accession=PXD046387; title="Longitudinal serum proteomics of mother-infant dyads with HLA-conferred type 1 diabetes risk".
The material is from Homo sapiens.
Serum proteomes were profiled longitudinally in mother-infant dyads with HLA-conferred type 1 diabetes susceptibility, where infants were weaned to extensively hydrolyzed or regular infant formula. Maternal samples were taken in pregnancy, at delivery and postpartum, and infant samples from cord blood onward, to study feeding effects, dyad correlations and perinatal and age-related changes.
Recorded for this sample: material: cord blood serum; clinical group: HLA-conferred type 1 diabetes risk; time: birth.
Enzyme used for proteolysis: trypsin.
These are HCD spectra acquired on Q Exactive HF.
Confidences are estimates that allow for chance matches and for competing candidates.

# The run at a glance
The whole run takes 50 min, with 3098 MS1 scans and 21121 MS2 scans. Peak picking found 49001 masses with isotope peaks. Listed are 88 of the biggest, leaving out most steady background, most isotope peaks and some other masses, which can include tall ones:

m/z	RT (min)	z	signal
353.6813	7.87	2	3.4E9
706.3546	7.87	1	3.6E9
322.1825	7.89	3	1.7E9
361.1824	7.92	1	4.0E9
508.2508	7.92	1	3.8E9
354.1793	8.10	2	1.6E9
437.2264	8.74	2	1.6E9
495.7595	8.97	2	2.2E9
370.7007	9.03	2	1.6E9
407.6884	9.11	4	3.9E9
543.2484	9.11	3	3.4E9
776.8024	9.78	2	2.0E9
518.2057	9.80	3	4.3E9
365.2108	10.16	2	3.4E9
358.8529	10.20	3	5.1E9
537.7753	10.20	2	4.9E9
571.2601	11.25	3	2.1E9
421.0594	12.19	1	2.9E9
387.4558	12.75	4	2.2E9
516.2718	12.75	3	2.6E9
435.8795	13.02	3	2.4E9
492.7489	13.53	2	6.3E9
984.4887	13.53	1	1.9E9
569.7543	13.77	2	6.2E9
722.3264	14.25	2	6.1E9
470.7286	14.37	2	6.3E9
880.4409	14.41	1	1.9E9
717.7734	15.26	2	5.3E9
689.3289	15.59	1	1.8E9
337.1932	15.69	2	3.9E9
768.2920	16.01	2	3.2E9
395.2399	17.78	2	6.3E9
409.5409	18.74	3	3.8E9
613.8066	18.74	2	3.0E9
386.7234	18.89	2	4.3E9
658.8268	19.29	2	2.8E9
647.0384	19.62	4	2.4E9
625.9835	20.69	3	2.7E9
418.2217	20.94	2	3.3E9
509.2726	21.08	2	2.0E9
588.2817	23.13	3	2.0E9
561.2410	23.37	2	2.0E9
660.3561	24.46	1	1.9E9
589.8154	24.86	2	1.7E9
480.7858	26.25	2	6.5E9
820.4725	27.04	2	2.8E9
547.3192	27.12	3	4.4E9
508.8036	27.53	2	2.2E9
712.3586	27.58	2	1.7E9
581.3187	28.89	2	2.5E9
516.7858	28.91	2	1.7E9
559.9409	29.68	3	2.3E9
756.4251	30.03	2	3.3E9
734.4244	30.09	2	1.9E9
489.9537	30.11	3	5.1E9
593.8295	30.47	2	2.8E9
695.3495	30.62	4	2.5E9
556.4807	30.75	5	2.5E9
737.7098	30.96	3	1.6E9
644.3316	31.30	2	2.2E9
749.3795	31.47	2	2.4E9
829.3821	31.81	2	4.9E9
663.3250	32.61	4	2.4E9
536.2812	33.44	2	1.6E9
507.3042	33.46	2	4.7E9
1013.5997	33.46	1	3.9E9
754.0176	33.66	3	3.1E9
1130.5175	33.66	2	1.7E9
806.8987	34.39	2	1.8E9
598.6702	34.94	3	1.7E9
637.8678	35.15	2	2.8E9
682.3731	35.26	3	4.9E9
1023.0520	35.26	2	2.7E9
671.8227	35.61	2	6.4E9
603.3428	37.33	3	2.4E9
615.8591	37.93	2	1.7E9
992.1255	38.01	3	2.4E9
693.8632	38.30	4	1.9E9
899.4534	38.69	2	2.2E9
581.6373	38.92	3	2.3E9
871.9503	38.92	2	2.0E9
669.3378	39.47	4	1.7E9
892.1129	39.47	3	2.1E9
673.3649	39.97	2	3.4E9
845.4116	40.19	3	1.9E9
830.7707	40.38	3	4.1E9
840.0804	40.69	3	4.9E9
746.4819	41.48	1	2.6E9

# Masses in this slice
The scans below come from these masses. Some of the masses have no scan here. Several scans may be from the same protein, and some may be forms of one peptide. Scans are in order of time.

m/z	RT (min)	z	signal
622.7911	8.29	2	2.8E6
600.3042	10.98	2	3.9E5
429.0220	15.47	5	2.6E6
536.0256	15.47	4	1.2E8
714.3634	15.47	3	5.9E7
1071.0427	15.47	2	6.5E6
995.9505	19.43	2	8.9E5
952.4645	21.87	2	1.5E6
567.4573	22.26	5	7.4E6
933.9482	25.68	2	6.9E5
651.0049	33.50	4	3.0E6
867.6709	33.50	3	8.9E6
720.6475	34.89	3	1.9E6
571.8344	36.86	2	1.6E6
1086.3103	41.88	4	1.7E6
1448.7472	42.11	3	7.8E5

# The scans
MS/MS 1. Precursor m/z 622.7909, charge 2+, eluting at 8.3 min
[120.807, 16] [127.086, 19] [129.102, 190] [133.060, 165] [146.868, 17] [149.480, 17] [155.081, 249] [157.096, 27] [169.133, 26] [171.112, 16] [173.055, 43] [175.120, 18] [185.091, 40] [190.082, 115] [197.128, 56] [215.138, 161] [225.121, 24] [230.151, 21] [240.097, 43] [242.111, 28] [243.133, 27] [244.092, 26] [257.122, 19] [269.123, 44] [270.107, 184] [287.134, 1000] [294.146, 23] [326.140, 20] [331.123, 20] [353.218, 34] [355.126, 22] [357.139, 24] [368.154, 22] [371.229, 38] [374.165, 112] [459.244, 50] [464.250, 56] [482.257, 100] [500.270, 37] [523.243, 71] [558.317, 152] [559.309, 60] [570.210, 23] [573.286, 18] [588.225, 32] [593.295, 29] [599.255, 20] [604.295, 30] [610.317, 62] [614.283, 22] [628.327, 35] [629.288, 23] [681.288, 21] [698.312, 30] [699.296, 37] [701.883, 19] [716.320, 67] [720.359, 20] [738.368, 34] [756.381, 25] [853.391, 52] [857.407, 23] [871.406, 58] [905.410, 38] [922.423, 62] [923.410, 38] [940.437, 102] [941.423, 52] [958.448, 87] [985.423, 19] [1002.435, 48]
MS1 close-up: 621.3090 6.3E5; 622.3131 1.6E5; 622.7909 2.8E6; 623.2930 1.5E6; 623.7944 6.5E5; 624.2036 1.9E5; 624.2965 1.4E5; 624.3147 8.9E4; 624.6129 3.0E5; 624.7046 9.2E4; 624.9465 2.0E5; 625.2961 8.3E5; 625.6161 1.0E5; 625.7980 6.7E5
Explained peaks: 133.06 -> y1 | 190.08 -> y2 | 287.13 -> y3 | 374.17 -> y4 | 1002.44 -> y9 | 243.13 -> b2 | 371.23 -> b3 | 500.27 -> b4 | 628.33 -> b5 | 756.38 -> b6 | 871.41 -> b7 | 958.45 -> b8 | 173.06 -> y2-NH3 | 269.12 -> y3-H2O | 270.11 -> y3-NH3 | 357.14 -> y4-NH3 | 985.42 -> y9-NH3 | 225.12 -> b2-H2O | 353.22 -> b3-H2O | 482.26 -> b4-H2O | 610.32 -> b5-H2O | 738.37 -> b6-H2O | 853.39 -> b7-H2O | 940.44 -> b8-H2O | 941.42 -> b8-NH3 | 215.14 -> a2 | 614.28 -> parent-NH3²⁺ | 127.09 -> internal PG-CO | 155.08 -> internal PG | 157.10 -> internal SP-CO | 185.09 -> internal SP | 242.11 -> internal SPG | 244.09 -> internal QD | 257.12 -> internal QQ | 331.12 -> internal QDS
Peptide: ELKEQQDSPGN [near certain, 99%]

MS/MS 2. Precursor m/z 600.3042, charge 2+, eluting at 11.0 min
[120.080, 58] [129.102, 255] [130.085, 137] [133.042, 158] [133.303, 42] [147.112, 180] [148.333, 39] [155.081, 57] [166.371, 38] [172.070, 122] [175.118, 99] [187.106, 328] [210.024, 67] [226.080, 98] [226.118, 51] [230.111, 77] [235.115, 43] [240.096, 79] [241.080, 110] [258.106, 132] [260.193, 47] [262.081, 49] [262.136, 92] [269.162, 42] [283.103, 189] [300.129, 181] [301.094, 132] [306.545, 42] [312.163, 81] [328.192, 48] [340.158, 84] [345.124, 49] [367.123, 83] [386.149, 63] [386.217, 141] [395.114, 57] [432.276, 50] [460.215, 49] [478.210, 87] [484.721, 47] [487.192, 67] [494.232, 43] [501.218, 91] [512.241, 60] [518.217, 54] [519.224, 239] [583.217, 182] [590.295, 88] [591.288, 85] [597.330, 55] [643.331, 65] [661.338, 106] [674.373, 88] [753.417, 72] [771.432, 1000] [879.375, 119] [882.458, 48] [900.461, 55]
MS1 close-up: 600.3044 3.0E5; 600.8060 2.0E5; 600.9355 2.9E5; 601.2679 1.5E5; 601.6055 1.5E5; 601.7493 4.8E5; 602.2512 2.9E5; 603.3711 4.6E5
Explained peaks: 147.11 -> y1 | 260.19 -> y2 | 432.28 -> y4 | 674.37 -> y7 | 771.43 -> y8 | 386.22 -> y8²⁺ | 900.46 -> y9 | 172.07 -> b2 | 300.13 -> b3 | 129.10 -> y1-H2O | 130.09 -> y1-NH3 | 753.42 -> y8-H2O | 882.46 -> y9-H2O | 283.10 -> b3-NH3 | 591.29 -> parent-H2O²⁺ | 340.16 -> internal PGGQ | 512.24 -> internal PGGQTA
Peptide: GNQEPGGQTALK [near certain, 99%]

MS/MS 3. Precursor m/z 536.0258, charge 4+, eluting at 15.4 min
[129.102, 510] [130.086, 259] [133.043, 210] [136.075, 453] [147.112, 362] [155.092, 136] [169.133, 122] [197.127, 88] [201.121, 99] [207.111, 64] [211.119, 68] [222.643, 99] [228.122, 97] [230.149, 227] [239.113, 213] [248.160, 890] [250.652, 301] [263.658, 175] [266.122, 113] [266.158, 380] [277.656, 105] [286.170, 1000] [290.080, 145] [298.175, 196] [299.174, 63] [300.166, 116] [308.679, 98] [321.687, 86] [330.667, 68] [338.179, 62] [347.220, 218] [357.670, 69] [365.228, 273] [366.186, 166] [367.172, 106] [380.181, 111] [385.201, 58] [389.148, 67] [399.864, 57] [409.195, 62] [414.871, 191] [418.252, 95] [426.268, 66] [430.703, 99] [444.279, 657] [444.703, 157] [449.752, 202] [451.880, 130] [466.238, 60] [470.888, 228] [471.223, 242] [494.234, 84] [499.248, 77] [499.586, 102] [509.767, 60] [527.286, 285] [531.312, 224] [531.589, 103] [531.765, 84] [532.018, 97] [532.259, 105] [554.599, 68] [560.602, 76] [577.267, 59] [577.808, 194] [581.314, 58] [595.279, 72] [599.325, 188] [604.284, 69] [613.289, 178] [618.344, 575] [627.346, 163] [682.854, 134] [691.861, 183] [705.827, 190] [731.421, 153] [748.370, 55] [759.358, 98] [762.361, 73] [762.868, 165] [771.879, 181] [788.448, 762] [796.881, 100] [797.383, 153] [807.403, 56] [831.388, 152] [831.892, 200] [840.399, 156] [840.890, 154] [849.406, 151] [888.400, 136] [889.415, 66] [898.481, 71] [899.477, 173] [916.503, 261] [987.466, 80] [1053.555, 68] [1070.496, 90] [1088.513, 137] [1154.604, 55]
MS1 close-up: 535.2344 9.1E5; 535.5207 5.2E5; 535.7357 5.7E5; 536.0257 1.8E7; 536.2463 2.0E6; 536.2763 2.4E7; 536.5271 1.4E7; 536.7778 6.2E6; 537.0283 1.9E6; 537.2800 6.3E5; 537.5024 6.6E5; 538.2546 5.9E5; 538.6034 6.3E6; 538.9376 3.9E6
Explained peaks: 147.11 -> y1 | 248.16 -> y2 | 444.28 -> y4 | 222.64 -> y4²⁺ | 531.31 -> y5 | 618.34 -> y6 | 731.42 -> y7 | 788.45 -> y8 | 916.50 -> y9 | 1053.56 -> y10 | 527.29 -> y10²⁺ | 1154.60 -> y11 | 577.81 -> y11²⁺ | 627.35 -> y12²⁺ | 691.86 -> y13²⁺ | 771.88 -> y14²⁺ | 807.40 -> y15²⁺ | 266.16 -> b2 | 365.23 -> b3 | 599.33 -> b5 | 300.17 -> b5²⁺ | 759.36 -> b6 | 380.18 -> b6²⁺ | 888.40 -> b7 | 444.70 -> b7²⁺ | 987.47 -> b8 | 494.23 -> b8²⁺ | 1088.51 -> b9 | 613.29 -> b10²⁺ | 409.20 -> b10³⁺ | 451.88 -> b11³⁺ | 705.83 -> b12²⁺ | 470.89 -> b12³⁺ | 762.36 -> b13²⁺ | 849.41 -> b15²⁺ | 129.10 -> y1-H2O | 130.09 -> y1-NH3 | 230.15 -> y2-H2O | 426.27 -> y4-H2O | 899.48 -> y9-NH3 | 449.75 -> y9-H2O²⁺ | 682.85 -> y13-H2O²⁺ | 762.87 -> y14-H2O²⁺ | 347.22 -> b3-H2O | 581.31 -> b5-H2O | 1070.50 -> b9-H2O | 604.28 -> b10-H2O²⁺ | 796.88 -> b14-H2O²⁺ | 797.38 -> b14-NH3²⁺ | 840.40 -> b15-H2O²⁺ | 840.89 -> b15-NH3²⁺ | 889.42 -> b16-NH3²⁺ | 531.77 -> parent-NH3⁴⁺ | 169.13 -> internal PV-CO | 197.13 -> internal PV | 201.12 -> internal VT | 211.12 -> internal TH-CO | 239.11 -> internal TH | 266.12 -> internal HQ | 290.08 -> internal C(cam)E | 298.18 -> internal PVT | 338.18 -> internal VTH | 367.17 -> internal THQ | 389.15 -> internal C(cam)EV | 466.24 -> internal VTHQ | 133.04 -> imm(C(cam)) | 136.08 -> imm(Y) | 471.22 -> b12³⁺ isotope | 532.02 -> parent-NH3⁴⁺ isotope
Peptide: HKVYAC(cam)EVTHQGLSSPVTK [near certain, 99%]

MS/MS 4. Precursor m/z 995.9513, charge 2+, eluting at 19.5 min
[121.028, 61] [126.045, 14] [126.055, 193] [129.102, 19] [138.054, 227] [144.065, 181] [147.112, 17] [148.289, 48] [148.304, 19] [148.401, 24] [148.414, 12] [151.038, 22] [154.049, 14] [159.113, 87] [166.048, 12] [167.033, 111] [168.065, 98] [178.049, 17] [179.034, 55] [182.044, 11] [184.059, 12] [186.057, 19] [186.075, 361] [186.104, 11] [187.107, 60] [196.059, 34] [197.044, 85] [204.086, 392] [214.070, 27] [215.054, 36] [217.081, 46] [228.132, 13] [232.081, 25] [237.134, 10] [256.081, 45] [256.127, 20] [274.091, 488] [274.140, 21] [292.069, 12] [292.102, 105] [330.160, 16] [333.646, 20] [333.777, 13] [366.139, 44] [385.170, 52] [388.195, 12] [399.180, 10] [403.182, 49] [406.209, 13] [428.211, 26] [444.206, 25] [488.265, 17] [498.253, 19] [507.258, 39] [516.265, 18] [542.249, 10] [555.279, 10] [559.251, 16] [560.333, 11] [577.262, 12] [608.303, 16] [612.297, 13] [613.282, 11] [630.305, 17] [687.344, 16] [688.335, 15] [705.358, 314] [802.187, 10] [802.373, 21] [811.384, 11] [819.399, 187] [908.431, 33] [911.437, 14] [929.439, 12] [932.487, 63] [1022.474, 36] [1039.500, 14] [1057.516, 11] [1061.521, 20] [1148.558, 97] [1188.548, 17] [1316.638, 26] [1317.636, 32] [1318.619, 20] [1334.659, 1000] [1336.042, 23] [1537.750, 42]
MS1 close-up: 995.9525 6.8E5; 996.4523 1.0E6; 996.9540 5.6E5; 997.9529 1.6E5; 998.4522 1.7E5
Explained peaks: 147.11 -> y1 | 406.21 -> y3 | 507.26 -> y4 | 608.30 -> y5 | 705.36 -> y6 | 819.40 -> y7 | 932.49 -> y8 | 1061.52 -> y9 | 1148.56 -> y10 | 187.11 -> b2 | 274.14 -> b3 | 403.18 -> b4 | 516.27 -> b5 | 630.31 -> b6 | 1057.52 -> b10 | 1188.55 -> b11 | 129.10 -> y1-H2O | 687.34 -> y6-H2O | 688.34 -> y6-NH3 | 802.37 -> y7-NH3 | 256.13 -> b3-H2O | 385.17 -> b4-H2O | 498.25 -> b5-H2O | 612.30 -> b6-H2O | 613.28 -> b6-NH3 | 811.38 -> b8-NH3 | 911.44 -> b9-H2O | 1039.50 -> b10-H2O | 159.11 -> a2 | 138.05 -> oxonium HexNAc fragment | 144.07 -> oxonium HexNAc fragment | 168.07 -> oxonium HexNAc-2H2O | 186.08 -> oxonium HexNAc-H2O | 204.09 -> oxonium HexNAc | 274.09 -> oxonium NeuAc-H2O | 292.10 -> oxonium NeuAc | 366.14 -> oxonium HexHexNAc | 1334.66 -> Y0 | 1537.75 -> Y1 | 217.08 -> internal SE | 228.13 -> internal IN | 428.21 -> internal PTTQ | 444.21 -> internal SEIN | 559.25 -> internal PTTQM
Peptide: SVSEINPTTQMK + O-linked sugar of composition HexNAc1Hex1NeuAc1 (+656.228 Da) (site open) [very likely, 90%]

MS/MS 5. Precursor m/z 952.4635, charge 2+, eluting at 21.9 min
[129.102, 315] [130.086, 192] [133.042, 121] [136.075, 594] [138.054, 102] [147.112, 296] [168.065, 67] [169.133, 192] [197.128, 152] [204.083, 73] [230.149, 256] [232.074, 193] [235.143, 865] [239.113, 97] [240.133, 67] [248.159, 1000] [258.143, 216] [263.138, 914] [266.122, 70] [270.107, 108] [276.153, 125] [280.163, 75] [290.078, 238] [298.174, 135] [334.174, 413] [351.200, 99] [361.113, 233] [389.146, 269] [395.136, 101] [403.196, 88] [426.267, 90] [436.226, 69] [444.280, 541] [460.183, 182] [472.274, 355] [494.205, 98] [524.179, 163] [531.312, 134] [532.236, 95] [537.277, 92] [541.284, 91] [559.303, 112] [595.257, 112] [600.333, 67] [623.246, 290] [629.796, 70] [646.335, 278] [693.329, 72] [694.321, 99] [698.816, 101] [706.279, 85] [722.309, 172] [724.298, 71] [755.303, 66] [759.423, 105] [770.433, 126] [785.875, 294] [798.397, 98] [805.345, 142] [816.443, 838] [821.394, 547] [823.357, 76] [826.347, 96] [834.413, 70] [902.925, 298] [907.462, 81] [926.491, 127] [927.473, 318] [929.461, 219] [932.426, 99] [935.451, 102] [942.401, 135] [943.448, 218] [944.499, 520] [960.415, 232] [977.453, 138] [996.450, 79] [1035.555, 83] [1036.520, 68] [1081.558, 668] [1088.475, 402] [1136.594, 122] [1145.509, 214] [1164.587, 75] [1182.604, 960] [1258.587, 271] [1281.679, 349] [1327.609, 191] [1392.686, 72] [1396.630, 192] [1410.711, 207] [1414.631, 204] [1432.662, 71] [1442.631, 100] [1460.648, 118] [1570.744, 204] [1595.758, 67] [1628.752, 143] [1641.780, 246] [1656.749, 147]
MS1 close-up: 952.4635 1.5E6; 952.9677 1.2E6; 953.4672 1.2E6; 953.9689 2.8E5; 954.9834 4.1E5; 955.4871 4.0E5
Relative to scan 3, this peptide measures about 237.16 Da lighter. Recurring here: that scan's y1, y2 and y4.
Explained peaks: 147.11 -> y1 | 248.16 -> y2 | 444.28 -> y4 | 559.30 -> y5 | 646.34 -> y6 | 759.42 -> y7 | 816.44 -> y8 | 944.50 -> y9 | 1081.56 -> y10 | 541.28 -> y10²⁺ | 1182.60 -> y11 | 1281.68 -> y12 | 1410.71 -> y13 | 1570.74 -> y14 | 785.88 -> y14²⁺ | 1641.78 -> y15 | 821.39 -> y15²⁺ | 902.93 -> y16²⁺ | 263.14 -> b2 | 334.17 -> b3 | 494.21 -> b4 | 623.25 -> b5 | 722.31 -> b6 | 823.36 -> b7 | 960.42 -> b8 | 1088.48 -> b9 | 1145.51 -> b10 | 1258.59 -> b11 | 629.80 -> b11²⁺ | 1460.65 -> b13 | 1656.75 -> b15 | 129.10 -> y1-H2O | 130.09 -> y1-NH3 | 230.15 -> y2-H2O | 426.27 -> y4-H2O | 926.49 -> y9-H2O | 927.47 -> y9-NH3 | 1164.59 -> y11-H2O | 805.35 -> b7-H2O | 942.40 -> b8-H2O | 1327.61 -> b12-H2O | 1442.63 -> b13-H2O | 235.14 -> a2 | 694.32 -> a6 | 932.43 -> a8 | 943.45 -> parent-H2O²⁺ | 169.13 -> internal PV-CO | 197.13 -> internal PV | 232.07 -> internal AC(cam) | 239.11 -> internal TH | 240.13 -> internal GLS-H2O | 258.14 -> internal GLS | 266.12 -> internal HQ | 280.16 -> internal PVT-H2O | 290.08 -> internal C(cam)E | 298.17 -> internal PVT | 361.11 -> internal AC(cam)E | 389.15 -> internal C(cam)EV | 395.14 -> internal YAC(cam) | 436.23 -> internal HQGL | 460.18 -> internal AC(cam)EV | 524.18 -> internal YAC(cam)E | 133.04 -> imm(C(cam)) | 136.08 -> imm(Y)
Peptide: VYAC(cam)EVTHQGLSS(fo)PVTK [toss-up, 55%]; else VYAC(cam)EVTHQGLS(fo)SPVTK [long shot, 30%]
The site of the modification is ambiguous.

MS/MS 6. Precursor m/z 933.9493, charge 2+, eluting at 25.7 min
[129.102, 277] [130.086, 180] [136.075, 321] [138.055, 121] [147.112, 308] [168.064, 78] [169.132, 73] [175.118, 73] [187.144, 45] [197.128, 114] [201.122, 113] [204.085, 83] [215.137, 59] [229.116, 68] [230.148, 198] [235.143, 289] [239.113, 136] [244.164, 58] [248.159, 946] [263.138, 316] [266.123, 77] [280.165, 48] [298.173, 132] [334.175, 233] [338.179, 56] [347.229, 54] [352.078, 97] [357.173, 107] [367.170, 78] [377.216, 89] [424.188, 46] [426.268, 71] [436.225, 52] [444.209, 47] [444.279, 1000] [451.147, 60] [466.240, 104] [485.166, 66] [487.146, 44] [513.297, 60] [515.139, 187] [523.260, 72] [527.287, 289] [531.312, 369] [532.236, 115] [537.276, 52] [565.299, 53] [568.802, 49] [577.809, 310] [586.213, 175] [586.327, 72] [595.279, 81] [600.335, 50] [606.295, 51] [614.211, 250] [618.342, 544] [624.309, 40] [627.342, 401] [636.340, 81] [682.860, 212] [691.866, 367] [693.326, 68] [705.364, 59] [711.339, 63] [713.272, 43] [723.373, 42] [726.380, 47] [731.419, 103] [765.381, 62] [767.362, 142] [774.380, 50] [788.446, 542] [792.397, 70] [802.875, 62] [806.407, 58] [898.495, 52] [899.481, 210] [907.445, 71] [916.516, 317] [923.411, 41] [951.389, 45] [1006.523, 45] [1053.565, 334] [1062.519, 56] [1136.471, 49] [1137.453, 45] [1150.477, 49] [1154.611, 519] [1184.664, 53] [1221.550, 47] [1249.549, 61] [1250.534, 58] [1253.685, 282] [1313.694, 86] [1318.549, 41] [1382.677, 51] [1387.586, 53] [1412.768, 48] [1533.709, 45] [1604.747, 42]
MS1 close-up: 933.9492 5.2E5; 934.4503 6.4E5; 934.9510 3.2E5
Relative to scan 3, the neutral mass is about 274.19 Da lighter. Recurring here: that scan's y8, y9, y10, y10²⁺, y11, y11²⁺, y12²⁺ and y13²⁺. Shifted by that mass: scan 3's b6 to 485.17 (b4 here), b7 to 614.21 (b5 here), b8 to 713.27 (b6 here).
Explained peaks: 147.11 -> y1 | 248.16 -> y2 | 347.23 -> y3 | 444.28 -> y4 | 531.31 -> y5 | 618.34 -> y6 | 731.42 -> y7 | 788.45 -> y8 | 916.52 -> y9 | 1053.57 -> y10 | 527.29 -> y10²⁺ | 1154.61 -> y11 | 577.81 -> y11²⁺ | 1253.69 -> y12 | 627.34 -> y12²⁺ | 691.87 -> y13²⁺ | 1533.71 -> y14 | 767.36 -> y14²⁺ | 1604.75 -> y15 | 802.88 -> y15²⁺ | 263.14 -> b2 | 334.18 -> b3 | 485.17 -> b4 | 614.21 -> b5 | 713.27 -> b6 | 951.39 -> b8 | 1136.47 -> b10 | 1249.55 -> b11 | 129.10 -> y1-H2O | 130.09 -> y1-NH3 | 230.15 -> y2-H2O | 426.27 -> y4-H2O | 513.30 -> y5-H2O | 600.34 -> y6-H2O | 898.50 -> y9-H2O | 899.48 -> y9-NH3 | 568.80 -> y11-H2O²⁺ | 682.86 -> y13-H2O²⁺ | 1318.55 -> b12-H2O | 235.14 -> a2 | 586.21 -> a5 | 1221.55 -> a11 | 169.13 -> internal PV-CO | 197.13 -> internal PV | 201.12 -> internal VT | 229.12 -> internal EV | 239.11 -> internal TH | 266.12 -> internal HQ | 280.17 -> internal PVT-H2O | 298.17 -> internal PVT | 338.18 -> internal VTH | 352.08 -> internal AC(triox)E | 367.17 -> internal THQ | 436.23 -> internal HQGL | 451.15 -> internal AC(triox)EV | 466.24 -> internal VTHQ | 515.14 -> internal YAC(triox)E | 136.08 -> imm(Y)
Peptide: VYAC(triox)EVTHQGLSSPVTK [very likely, 90%]

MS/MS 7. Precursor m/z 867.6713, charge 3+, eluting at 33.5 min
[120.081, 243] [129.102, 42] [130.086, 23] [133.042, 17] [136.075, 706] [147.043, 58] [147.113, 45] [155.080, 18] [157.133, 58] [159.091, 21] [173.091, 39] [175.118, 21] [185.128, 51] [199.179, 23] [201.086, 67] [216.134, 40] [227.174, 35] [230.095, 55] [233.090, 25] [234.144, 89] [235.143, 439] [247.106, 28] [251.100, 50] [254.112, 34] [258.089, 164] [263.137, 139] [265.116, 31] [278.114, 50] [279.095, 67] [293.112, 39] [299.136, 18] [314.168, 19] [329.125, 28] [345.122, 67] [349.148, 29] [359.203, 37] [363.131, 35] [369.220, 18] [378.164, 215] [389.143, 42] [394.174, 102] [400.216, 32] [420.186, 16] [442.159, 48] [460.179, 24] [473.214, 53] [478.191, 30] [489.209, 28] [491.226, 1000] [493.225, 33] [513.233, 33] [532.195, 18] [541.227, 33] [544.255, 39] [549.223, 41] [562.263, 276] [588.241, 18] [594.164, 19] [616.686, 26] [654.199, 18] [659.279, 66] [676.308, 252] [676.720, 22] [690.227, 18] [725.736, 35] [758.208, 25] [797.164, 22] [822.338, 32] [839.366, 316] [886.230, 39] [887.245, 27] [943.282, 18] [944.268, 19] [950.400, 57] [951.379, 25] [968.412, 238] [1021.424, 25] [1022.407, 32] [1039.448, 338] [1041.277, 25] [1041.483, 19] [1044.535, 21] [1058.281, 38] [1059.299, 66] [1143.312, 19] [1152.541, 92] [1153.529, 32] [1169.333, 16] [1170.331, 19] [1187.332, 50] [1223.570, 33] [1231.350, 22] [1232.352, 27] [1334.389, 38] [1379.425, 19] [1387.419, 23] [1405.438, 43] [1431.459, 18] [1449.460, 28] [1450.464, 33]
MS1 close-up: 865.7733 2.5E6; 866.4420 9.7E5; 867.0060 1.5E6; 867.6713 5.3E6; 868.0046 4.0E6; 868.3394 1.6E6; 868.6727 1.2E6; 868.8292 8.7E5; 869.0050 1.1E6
Explained peaks: 147.11 -> y1 | 234.14 -> y2 | 394.17 -> y3 | 491.23 -> y4 | 562.26 -> y5 | 676.31 -> y6 | 839.37 -> y7 | 420.19 -> y7²⁺ | 968.41 -> y8 | 1039.45 -> y9 | 1152.54 -> y10 | 1223.57 -> y11 | 263.14 -> b2 | 378.16 -> b3 | 541.23 -> b4 | 886.23 -> b6 | 1231.35 -> b9 | 1449.46 -> b11 | 129.10 -> y1-H2O | 130.09 -> y1-NH3 | 216.13 -> y2-H2O | 473.21 -> y4-H2O | 544.26 -> y5-H2O | 659.28 -> y6-NH3 | 822.34 -> y7-NH3 | 950.40 -> y8-H2O | 951.38 -> y8-NH3 | 1021.42 -> y9-H2O | 1022.41 -> y9-NH3 | 1431.46 -> b11-H2O | 235.14 -> a2 | 513.23 -> a4 | 157.13 -> internal AI-CO | 173.09 -> internal AE-CO | 185.13 -> internal AI | 201.09 -> internal AE | 230.10 -> internal PC(cam)-CO | 251.10 -> internal YD-CO | 258.09 -> internal PC(cam) | 265.12 -> internal EY-CO | 278.11 -> internal YN | 279.10 -> internal YD | 293.11 -> internal EY | 314.17 -> internal IAE | 329.13 -> internal APC(cam) | 345.12 -> internal PC(cam)S | 349.15 -> internal YNA | 442.16 -> internal YDY | 478.19 -> internal AEYN | 120.08 -> imm(F) | 133.04 -> imm(C(cam)) | 136.08 -> imm(Y) | 1232.35 -> b9 isotope | 1450.46 -> b11 isotope
Peptide: VYDYYETDEFAIAEYNAPC(cam)SK with an iron(III) ion in place of three protons (+52.911 Da); the site is not settled [very likely, 90%]

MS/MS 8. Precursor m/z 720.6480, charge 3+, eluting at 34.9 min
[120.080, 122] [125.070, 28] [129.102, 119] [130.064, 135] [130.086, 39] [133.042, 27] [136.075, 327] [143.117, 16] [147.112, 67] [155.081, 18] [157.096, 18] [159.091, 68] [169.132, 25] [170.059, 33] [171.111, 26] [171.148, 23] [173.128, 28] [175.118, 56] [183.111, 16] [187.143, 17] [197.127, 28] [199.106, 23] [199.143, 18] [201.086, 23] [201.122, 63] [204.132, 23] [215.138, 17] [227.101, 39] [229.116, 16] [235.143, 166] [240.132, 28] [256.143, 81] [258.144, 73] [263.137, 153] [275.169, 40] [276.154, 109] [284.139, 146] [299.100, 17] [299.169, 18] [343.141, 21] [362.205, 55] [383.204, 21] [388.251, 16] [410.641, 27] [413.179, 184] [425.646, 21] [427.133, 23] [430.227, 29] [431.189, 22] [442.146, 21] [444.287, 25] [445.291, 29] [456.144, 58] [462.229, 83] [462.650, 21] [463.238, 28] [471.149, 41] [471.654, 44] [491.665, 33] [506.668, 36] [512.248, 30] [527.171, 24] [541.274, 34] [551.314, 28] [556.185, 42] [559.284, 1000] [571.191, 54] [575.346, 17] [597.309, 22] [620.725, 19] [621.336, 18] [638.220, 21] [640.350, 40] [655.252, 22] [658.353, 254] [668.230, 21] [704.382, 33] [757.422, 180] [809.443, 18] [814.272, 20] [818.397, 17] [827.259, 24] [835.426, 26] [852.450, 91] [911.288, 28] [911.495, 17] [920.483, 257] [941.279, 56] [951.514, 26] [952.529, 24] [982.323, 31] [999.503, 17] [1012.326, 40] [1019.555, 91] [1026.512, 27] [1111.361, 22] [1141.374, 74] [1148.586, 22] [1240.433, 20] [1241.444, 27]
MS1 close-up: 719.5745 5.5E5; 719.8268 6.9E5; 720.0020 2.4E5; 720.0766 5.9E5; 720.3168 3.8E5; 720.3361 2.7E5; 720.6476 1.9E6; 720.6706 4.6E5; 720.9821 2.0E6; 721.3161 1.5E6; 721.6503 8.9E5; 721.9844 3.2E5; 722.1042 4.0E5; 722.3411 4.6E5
Explained peaks: 147.11 -> y1 | 276.15 -> y2 | 462.23 -> y3 | 559.28 -> y4 | 658.35 -> y5 | 757.42 -> y6 | 920.48 -> y7 | 1019.56 -> y8 | 1148.59 -> y9 | 171.11 -> b2 | 299.17 -> b3 | 827.26 -> b7 | 941.28 -> b8 | 1012.33 -> b9 | 1141.37 -> b10 | 1240.43 -> b11 | 129.10 -> y1-H2O | 130.09 -> y1-NH3 | 258.14 -> y2-H2O | 541.27 -> y4-H2O | 640.35 -> y5-H2O | 143.12 -> a2 | 169.13 -> internal VP-CO | 171.15 -> internal VV-CO | 173.13 -> internal SL-CO | 183.11 -> internal SL-H2O | 197.13 -> internal VP | 199.14 -> internal VV | 201.09 -> internal AE | 201.12 -> internal SL | 229.12 -> internal EV | 235.14 -> internal VY-CO | 256.14 -> internal PW-CO | 263.14 -> internal VY | 284.14 -> internal PW | 362.21 -> internal VYV | 383.20 -> internal VPW | 413.18 -> internal PWE | 512.25 -> internal VPWE | 133.04 -> imm(C(cam)) | 136.08 -> imm(Y) | 159.09 -> imm(W) | 1241.44 -> b11 isotope
Peptide: LGQSLDC(cam)NAEVYVVPWEK, carrying an iron(III) ion in place of three protons (+52.911 Da) at an undetermined site [very likely, 90%]

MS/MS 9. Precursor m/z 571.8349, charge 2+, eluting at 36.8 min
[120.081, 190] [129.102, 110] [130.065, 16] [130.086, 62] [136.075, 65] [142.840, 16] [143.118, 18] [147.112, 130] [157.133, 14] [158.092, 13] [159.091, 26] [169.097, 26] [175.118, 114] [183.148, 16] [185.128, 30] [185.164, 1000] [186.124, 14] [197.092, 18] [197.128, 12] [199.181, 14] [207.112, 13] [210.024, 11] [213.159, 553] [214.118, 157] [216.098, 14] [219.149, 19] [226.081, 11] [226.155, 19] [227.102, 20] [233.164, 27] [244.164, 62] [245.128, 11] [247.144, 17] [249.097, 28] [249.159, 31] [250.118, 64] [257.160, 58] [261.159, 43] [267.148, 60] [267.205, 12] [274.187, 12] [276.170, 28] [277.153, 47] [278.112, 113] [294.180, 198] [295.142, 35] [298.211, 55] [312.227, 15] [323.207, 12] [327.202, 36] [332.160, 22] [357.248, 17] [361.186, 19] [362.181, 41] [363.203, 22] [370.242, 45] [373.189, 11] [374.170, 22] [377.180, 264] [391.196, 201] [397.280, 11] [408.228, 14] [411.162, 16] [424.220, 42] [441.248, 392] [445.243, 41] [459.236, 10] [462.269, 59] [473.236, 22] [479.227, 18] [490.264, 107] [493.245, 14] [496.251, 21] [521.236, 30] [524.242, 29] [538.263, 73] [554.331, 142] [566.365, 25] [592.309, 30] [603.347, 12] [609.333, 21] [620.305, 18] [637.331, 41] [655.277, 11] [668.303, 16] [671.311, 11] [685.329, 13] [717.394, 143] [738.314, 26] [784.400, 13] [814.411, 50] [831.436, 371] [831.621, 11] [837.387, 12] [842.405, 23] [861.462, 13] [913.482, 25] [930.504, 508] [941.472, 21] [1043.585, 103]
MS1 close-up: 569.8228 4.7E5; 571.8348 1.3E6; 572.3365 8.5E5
Explained peaks: 147.11 -> y1 | 294.18 -> y2 | 441.25 -> y3 | 554.33 -> y4 | 717.39 -> y5 | 831.44 -> y6 | 930.50 -> y7 | 1043.59 -> y8 | 213.16 -> b2 | 312.23 -> b3 | 129.10 -> y1-H2O | 130.09 -> y1-NH3 | 276.17 -> y2-H2O | 277.15 -> y2-NH3 | 424.22 -> y3-NH3 | 814.41 -> y6-NH3 | 913.48 -> y7-NH3 | 185.16 -> a2 | 186.12 -> internal VN-CO | 214.12 -> internal VN | 233.16 -> internal IF-CO | 250.12 -> internal NY-CO | 261.16 -> internal IF | 267.15 -> internal FF-CO | 278.11 -> internal NY | 295.14 -> internal FF | 327.20 -> internal LVN | 377.18 -> internal VNY | 391.20 -> internal NYI | 408.23 -> internal IFF | 490.26 -> internal LVNY | 538.26 -> internal NYIF | 120.08 -> imm(F) | 136.08 -> imm(Y)
Peptide: VLVNYIFFK [near certain, 99%]

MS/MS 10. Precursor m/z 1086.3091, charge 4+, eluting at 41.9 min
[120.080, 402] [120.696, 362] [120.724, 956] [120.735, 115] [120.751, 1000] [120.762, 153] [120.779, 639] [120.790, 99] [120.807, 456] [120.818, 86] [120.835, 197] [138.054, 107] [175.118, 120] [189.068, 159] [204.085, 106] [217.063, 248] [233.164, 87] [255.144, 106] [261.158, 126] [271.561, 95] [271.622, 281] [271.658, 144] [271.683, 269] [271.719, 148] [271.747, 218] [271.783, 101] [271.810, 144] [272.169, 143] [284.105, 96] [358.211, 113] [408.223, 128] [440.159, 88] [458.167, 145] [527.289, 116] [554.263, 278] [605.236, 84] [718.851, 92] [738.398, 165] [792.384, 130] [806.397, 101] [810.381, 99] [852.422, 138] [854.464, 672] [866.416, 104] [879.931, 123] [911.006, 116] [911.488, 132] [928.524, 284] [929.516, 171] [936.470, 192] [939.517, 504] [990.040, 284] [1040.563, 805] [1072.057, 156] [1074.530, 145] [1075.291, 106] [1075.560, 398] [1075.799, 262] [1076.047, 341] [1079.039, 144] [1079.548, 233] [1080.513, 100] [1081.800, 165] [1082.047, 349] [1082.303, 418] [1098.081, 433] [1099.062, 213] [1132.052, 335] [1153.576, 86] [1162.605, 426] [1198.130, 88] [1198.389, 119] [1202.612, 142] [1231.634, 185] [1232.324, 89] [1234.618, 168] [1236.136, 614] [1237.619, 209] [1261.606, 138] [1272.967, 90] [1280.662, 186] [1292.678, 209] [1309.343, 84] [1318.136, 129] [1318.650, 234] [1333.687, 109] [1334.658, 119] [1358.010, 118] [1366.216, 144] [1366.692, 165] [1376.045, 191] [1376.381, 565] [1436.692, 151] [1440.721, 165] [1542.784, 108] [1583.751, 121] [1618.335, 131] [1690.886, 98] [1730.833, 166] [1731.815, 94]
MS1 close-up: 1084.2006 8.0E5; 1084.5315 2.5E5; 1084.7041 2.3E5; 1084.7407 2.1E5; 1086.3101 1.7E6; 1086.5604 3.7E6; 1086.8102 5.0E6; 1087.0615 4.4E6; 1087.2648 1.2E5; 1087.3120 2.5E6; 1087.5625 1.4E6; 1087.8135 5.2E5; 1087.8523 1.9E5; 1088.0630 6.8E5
Explained peaks: 175.12 -> y1 | 272.17 -> y2 | 527.29 -> y5 | 738.40 -> y7 | 852.42 -> y8 | 854.46 -> y16²⁺ | 911.01 -> y17²⁺ | 939.52 -> y18²⁺ | 990.04 -> y19²⁺ | 1040.56 -> y20²⁺ | 1098.08 -> y21²⁺ | 1162.61 -> y22²⁺ | 1236.14 -> y23²⁺ | 1292.68 -> y24²⁺ | 1366.22 -> y25²⁺ | 1309.34 -> y35³⁺ | 1376.05 -> y37³⁺ | 217.06 -> b2 | 554.26 -> b10²⁺ | 806.40 -> b14²⁺ | 879.93 -> b15²⁺ | 936.47 -> b16²⁺ | 1074.53 -> b18²⁺ | 1132.05 -> b19²⁺ | 1261.61 -> b22²⁺ | 1318.14 -> b23²⁺ | 1366.69 -> b24²⁺ | 1618.34 -> b29²⁺ | 1234.62 -> b33³⁺ | 255.14 -> y2-NH3 | 1333.69 -> y13-NH3 | 1690.89 -> y16-NH3 | 1153.58 -> y22-H2O²⁺ | 189.07 -> a2 | 1081.80 -> parent-H2O⁴⁺ | 1082.05 -> parent-NH3⁴⁺ | 233.16 -> internal FL-CO | 261.16 -> internal FL | 358.21 -> internal PFL | 408.22 -> internal FLF | 120.08 -> imm(F) | 1082.30 -> parent-NH3⁴⁺ isotope | 1376.38 -> y37³⁺ isotope
Peptide: M(ox)S(-h2o)LSSFSVNRPFLFFIFEDTTGLPLFVGSVRNPNPSAPR [long shot, 35%]; else M(ox)SLSSFS(-h2o)VNRPFLFFIFEDTTGLPLFVGSVRNPNPSAPR [long shot, 15%]; else M(ox)SLSS(-h2o)FSVNRPFLFFIFEDTTGLPLFVGSVRNPNPSAPR [long shot, 15%]; else M(ox)SLS(-h2o)SFSVNRPFLFFIFEDTTGLPLFVGSVRNPNPSAPR [long shot, 15%]
The site of the modification is ambiguous.

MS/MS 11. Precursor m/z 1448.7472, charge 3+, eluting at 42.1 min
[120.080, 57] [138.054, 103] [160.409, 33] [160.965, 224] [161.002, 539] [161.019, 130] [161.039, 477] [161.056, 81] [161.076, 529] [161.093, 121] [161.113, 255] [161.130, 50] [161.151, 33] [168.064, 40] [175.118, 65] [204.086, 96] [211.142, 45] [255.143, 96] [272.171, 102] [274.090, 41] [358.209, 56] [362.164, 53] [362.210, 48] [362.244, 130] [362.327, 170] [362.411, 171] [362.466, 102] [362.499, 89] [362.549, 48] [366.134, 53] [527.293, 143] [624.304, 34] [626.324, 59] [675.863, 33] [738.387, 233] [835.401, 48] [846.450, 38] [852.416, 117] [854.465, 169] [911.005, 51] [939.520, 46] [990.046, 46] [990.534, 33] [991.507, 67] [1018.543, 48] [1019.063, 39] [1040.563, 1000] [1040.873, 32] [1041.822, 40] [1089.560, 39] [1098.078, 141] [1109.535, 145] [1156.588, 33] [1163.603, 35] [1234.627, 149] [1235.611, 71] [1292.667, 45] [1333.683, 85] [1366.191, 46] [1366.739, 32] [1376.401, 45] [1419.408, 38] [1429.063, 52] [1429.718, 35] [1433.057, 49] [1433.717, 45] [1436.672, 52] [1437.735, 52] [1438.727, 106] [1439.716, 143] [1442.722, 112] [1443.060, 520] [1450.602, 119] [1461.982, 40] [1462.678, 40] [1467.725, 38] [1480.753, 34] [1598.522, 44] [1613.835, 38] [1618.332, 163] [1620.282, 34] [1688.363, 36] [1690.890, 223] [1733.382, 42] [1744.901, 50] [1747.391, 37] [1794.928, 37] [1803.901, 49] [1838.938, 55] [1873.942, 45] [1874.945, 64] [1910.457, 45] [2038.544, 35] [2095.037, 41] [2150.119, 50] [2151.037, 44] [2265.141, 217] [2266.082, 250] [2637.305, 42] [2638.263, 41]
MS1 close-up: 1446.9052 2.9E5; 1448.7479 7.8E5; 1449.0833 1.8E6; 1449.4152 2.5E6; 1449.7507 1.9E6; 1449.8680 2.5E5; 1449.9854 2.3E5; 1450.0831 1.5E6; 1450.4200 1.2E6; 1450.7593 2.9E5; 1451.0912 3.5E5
Explained peaks: 175.12 -> y1 | 272.17 -> y2 | 527.29 -> y5 | 738.39 -> y7 | 852.42 -> y8 | 626.32 -> y12²⁺ | 675.86 -> y13²⁺ | 854.47 -> y16²⁺ | 911.01 -> y17²⁺ | 939.52 -> y18²⁺ | 990.05 -> y19²⁺ | 1040.56 -> y20²⁺ | 1098.08 -> y21²⁺ | 1292.67 -> y24²⁺ | 1366.19 -> y25²⁺ | 1618.33 -> y29²⁺ | 1109.54 -> b10 | 1613.84 -> b14 | 1873.94 -> b16 | 2150.12 -> b18 | 2265.14 -> b19 | 2637.31 -> b23 | 1803.90 -> b32²⁺ | 255.14 -> y2-NH3 | 624.30 -> y6-NH3 | 835.40 -> y8-NH3 | 990.53 -> y9-H2O | 991.51 -> y9-NH3 | 1234.63 -> y12-NH3 | 1333.68 -> y13-NH3 | 1480.75 -> y14-NH3 | 1690.89 -> y16-NH3 | 1089.56 -> y21-NH3²⁺ | 1744.90 -> y31-NH3²⁺ | 1794.93 -> b32-H2O²⁺ | 1442.72 -> parent-H2O³⁺ | 1443.06 -> parent-NH3³⁺ | 211.14 -> internal LP | 358.21 -> internal PFL | 120.08 -> imm(F) | 1874.95 -> b16 isotope
Peptide: MSLSSFSVNRPFLFFIFEDTTGLPLFVGSVRNPNPSAPR [very likely, 90%]

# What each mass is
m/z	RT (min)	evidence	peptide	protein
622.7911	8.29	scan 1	ELKEQQDSPGN	SERPINF2
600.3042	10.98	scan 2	GNQEPGGQTALK	SERPINF2
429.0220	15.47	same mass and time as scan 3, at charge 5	HKVYAC(cam)EVTHQGLSSPVTK	Immunoglobulin kappa light chain (P0DOX7) (or a close relative)
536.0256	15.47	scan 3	HKVYAC(cam)EVTHQGLSSPVTK	Immunoglobulin kappa light chain (P0DOX7) (or a close relative)
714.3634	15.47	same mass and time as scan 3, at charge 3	HKVYAC(cam)EVTHQGLSSPVTK	Immunoglobulin kappa light chain (P0DOX7) (or a close relative)
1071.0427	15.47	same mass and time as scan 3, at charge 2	HKVYAC(cam)EVTHQGLSSPVTK	Immunoglobulin kappa light chain (P0DOX7) (or a close relative)
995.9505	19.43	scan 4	SVSEINPTTQMK and O-linked sugar of composition HexNAc1Hex1NeuAc1 (+656.228 Da), position not fixed by the fragments	KNG1
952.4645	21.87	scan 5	VYAC(cam)EVTHQGLSS(fo)PVTK (site uncertain)	Immunoglobulin kappa light chain (P0DOX7) (or a close relative)
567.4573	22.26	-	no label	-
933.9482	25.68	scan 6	VYAC(triox)EVTHQGLSSPVTK	Immunoglobulin kappa light chain (P0DOX7) (or a close relative)
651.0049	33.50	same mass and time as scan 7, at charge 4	VYDYYETDEFAIAEYNAPC(cam)SK with an iron(III) ion in place of three protons (+52.911 Da) (unlocalised)	A2M
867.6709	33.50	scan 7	VYDYYETDEFAIAEYNAPC(cam)SK, carrying an iron(III) ion in place of three protons (+52.911 Da) at an undetermined site	A2M
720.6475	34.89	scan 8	LGQSLDC(cam)NAEVYVVPWEK plus an iron(III) ion in place of three protons (+52.911 Da), site not determined	KNG1
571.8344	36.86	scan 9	VLVNYIFFK	SERPINA3 (or a close relative)
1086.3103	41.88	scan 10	M(ox)S(-h2o)LSSFSVNRPFLFFIFEDTTGLPLFVGSVRNPNPSAPR (site uncertain)	SERPINF2
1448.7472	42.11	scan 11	MSLSSFSVNRPFLFFIFEDTTGLPLFVGSVRNPNPSAPR	SERPINF2

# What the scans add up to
- Scans 1, 2, 10 and 11: 3 peptides of Alpha-2-antiplasmin (SERPINF2, P08697). These scans cover residues 53-64 and 404-453 of its 491 residues.
- Scans 3, 5 and 6: 2 peptides of Immunoglobulin kappa light chain (P0DOX7). These scans cover residues 189-207 of its 214 residues. Each could also come from a close relative.
- Scans 4 and 8: 2 peptides of Kininogen-1 (KNG1, P01042). These scans cover residues 345-362 and 621-632 of its 644 residues.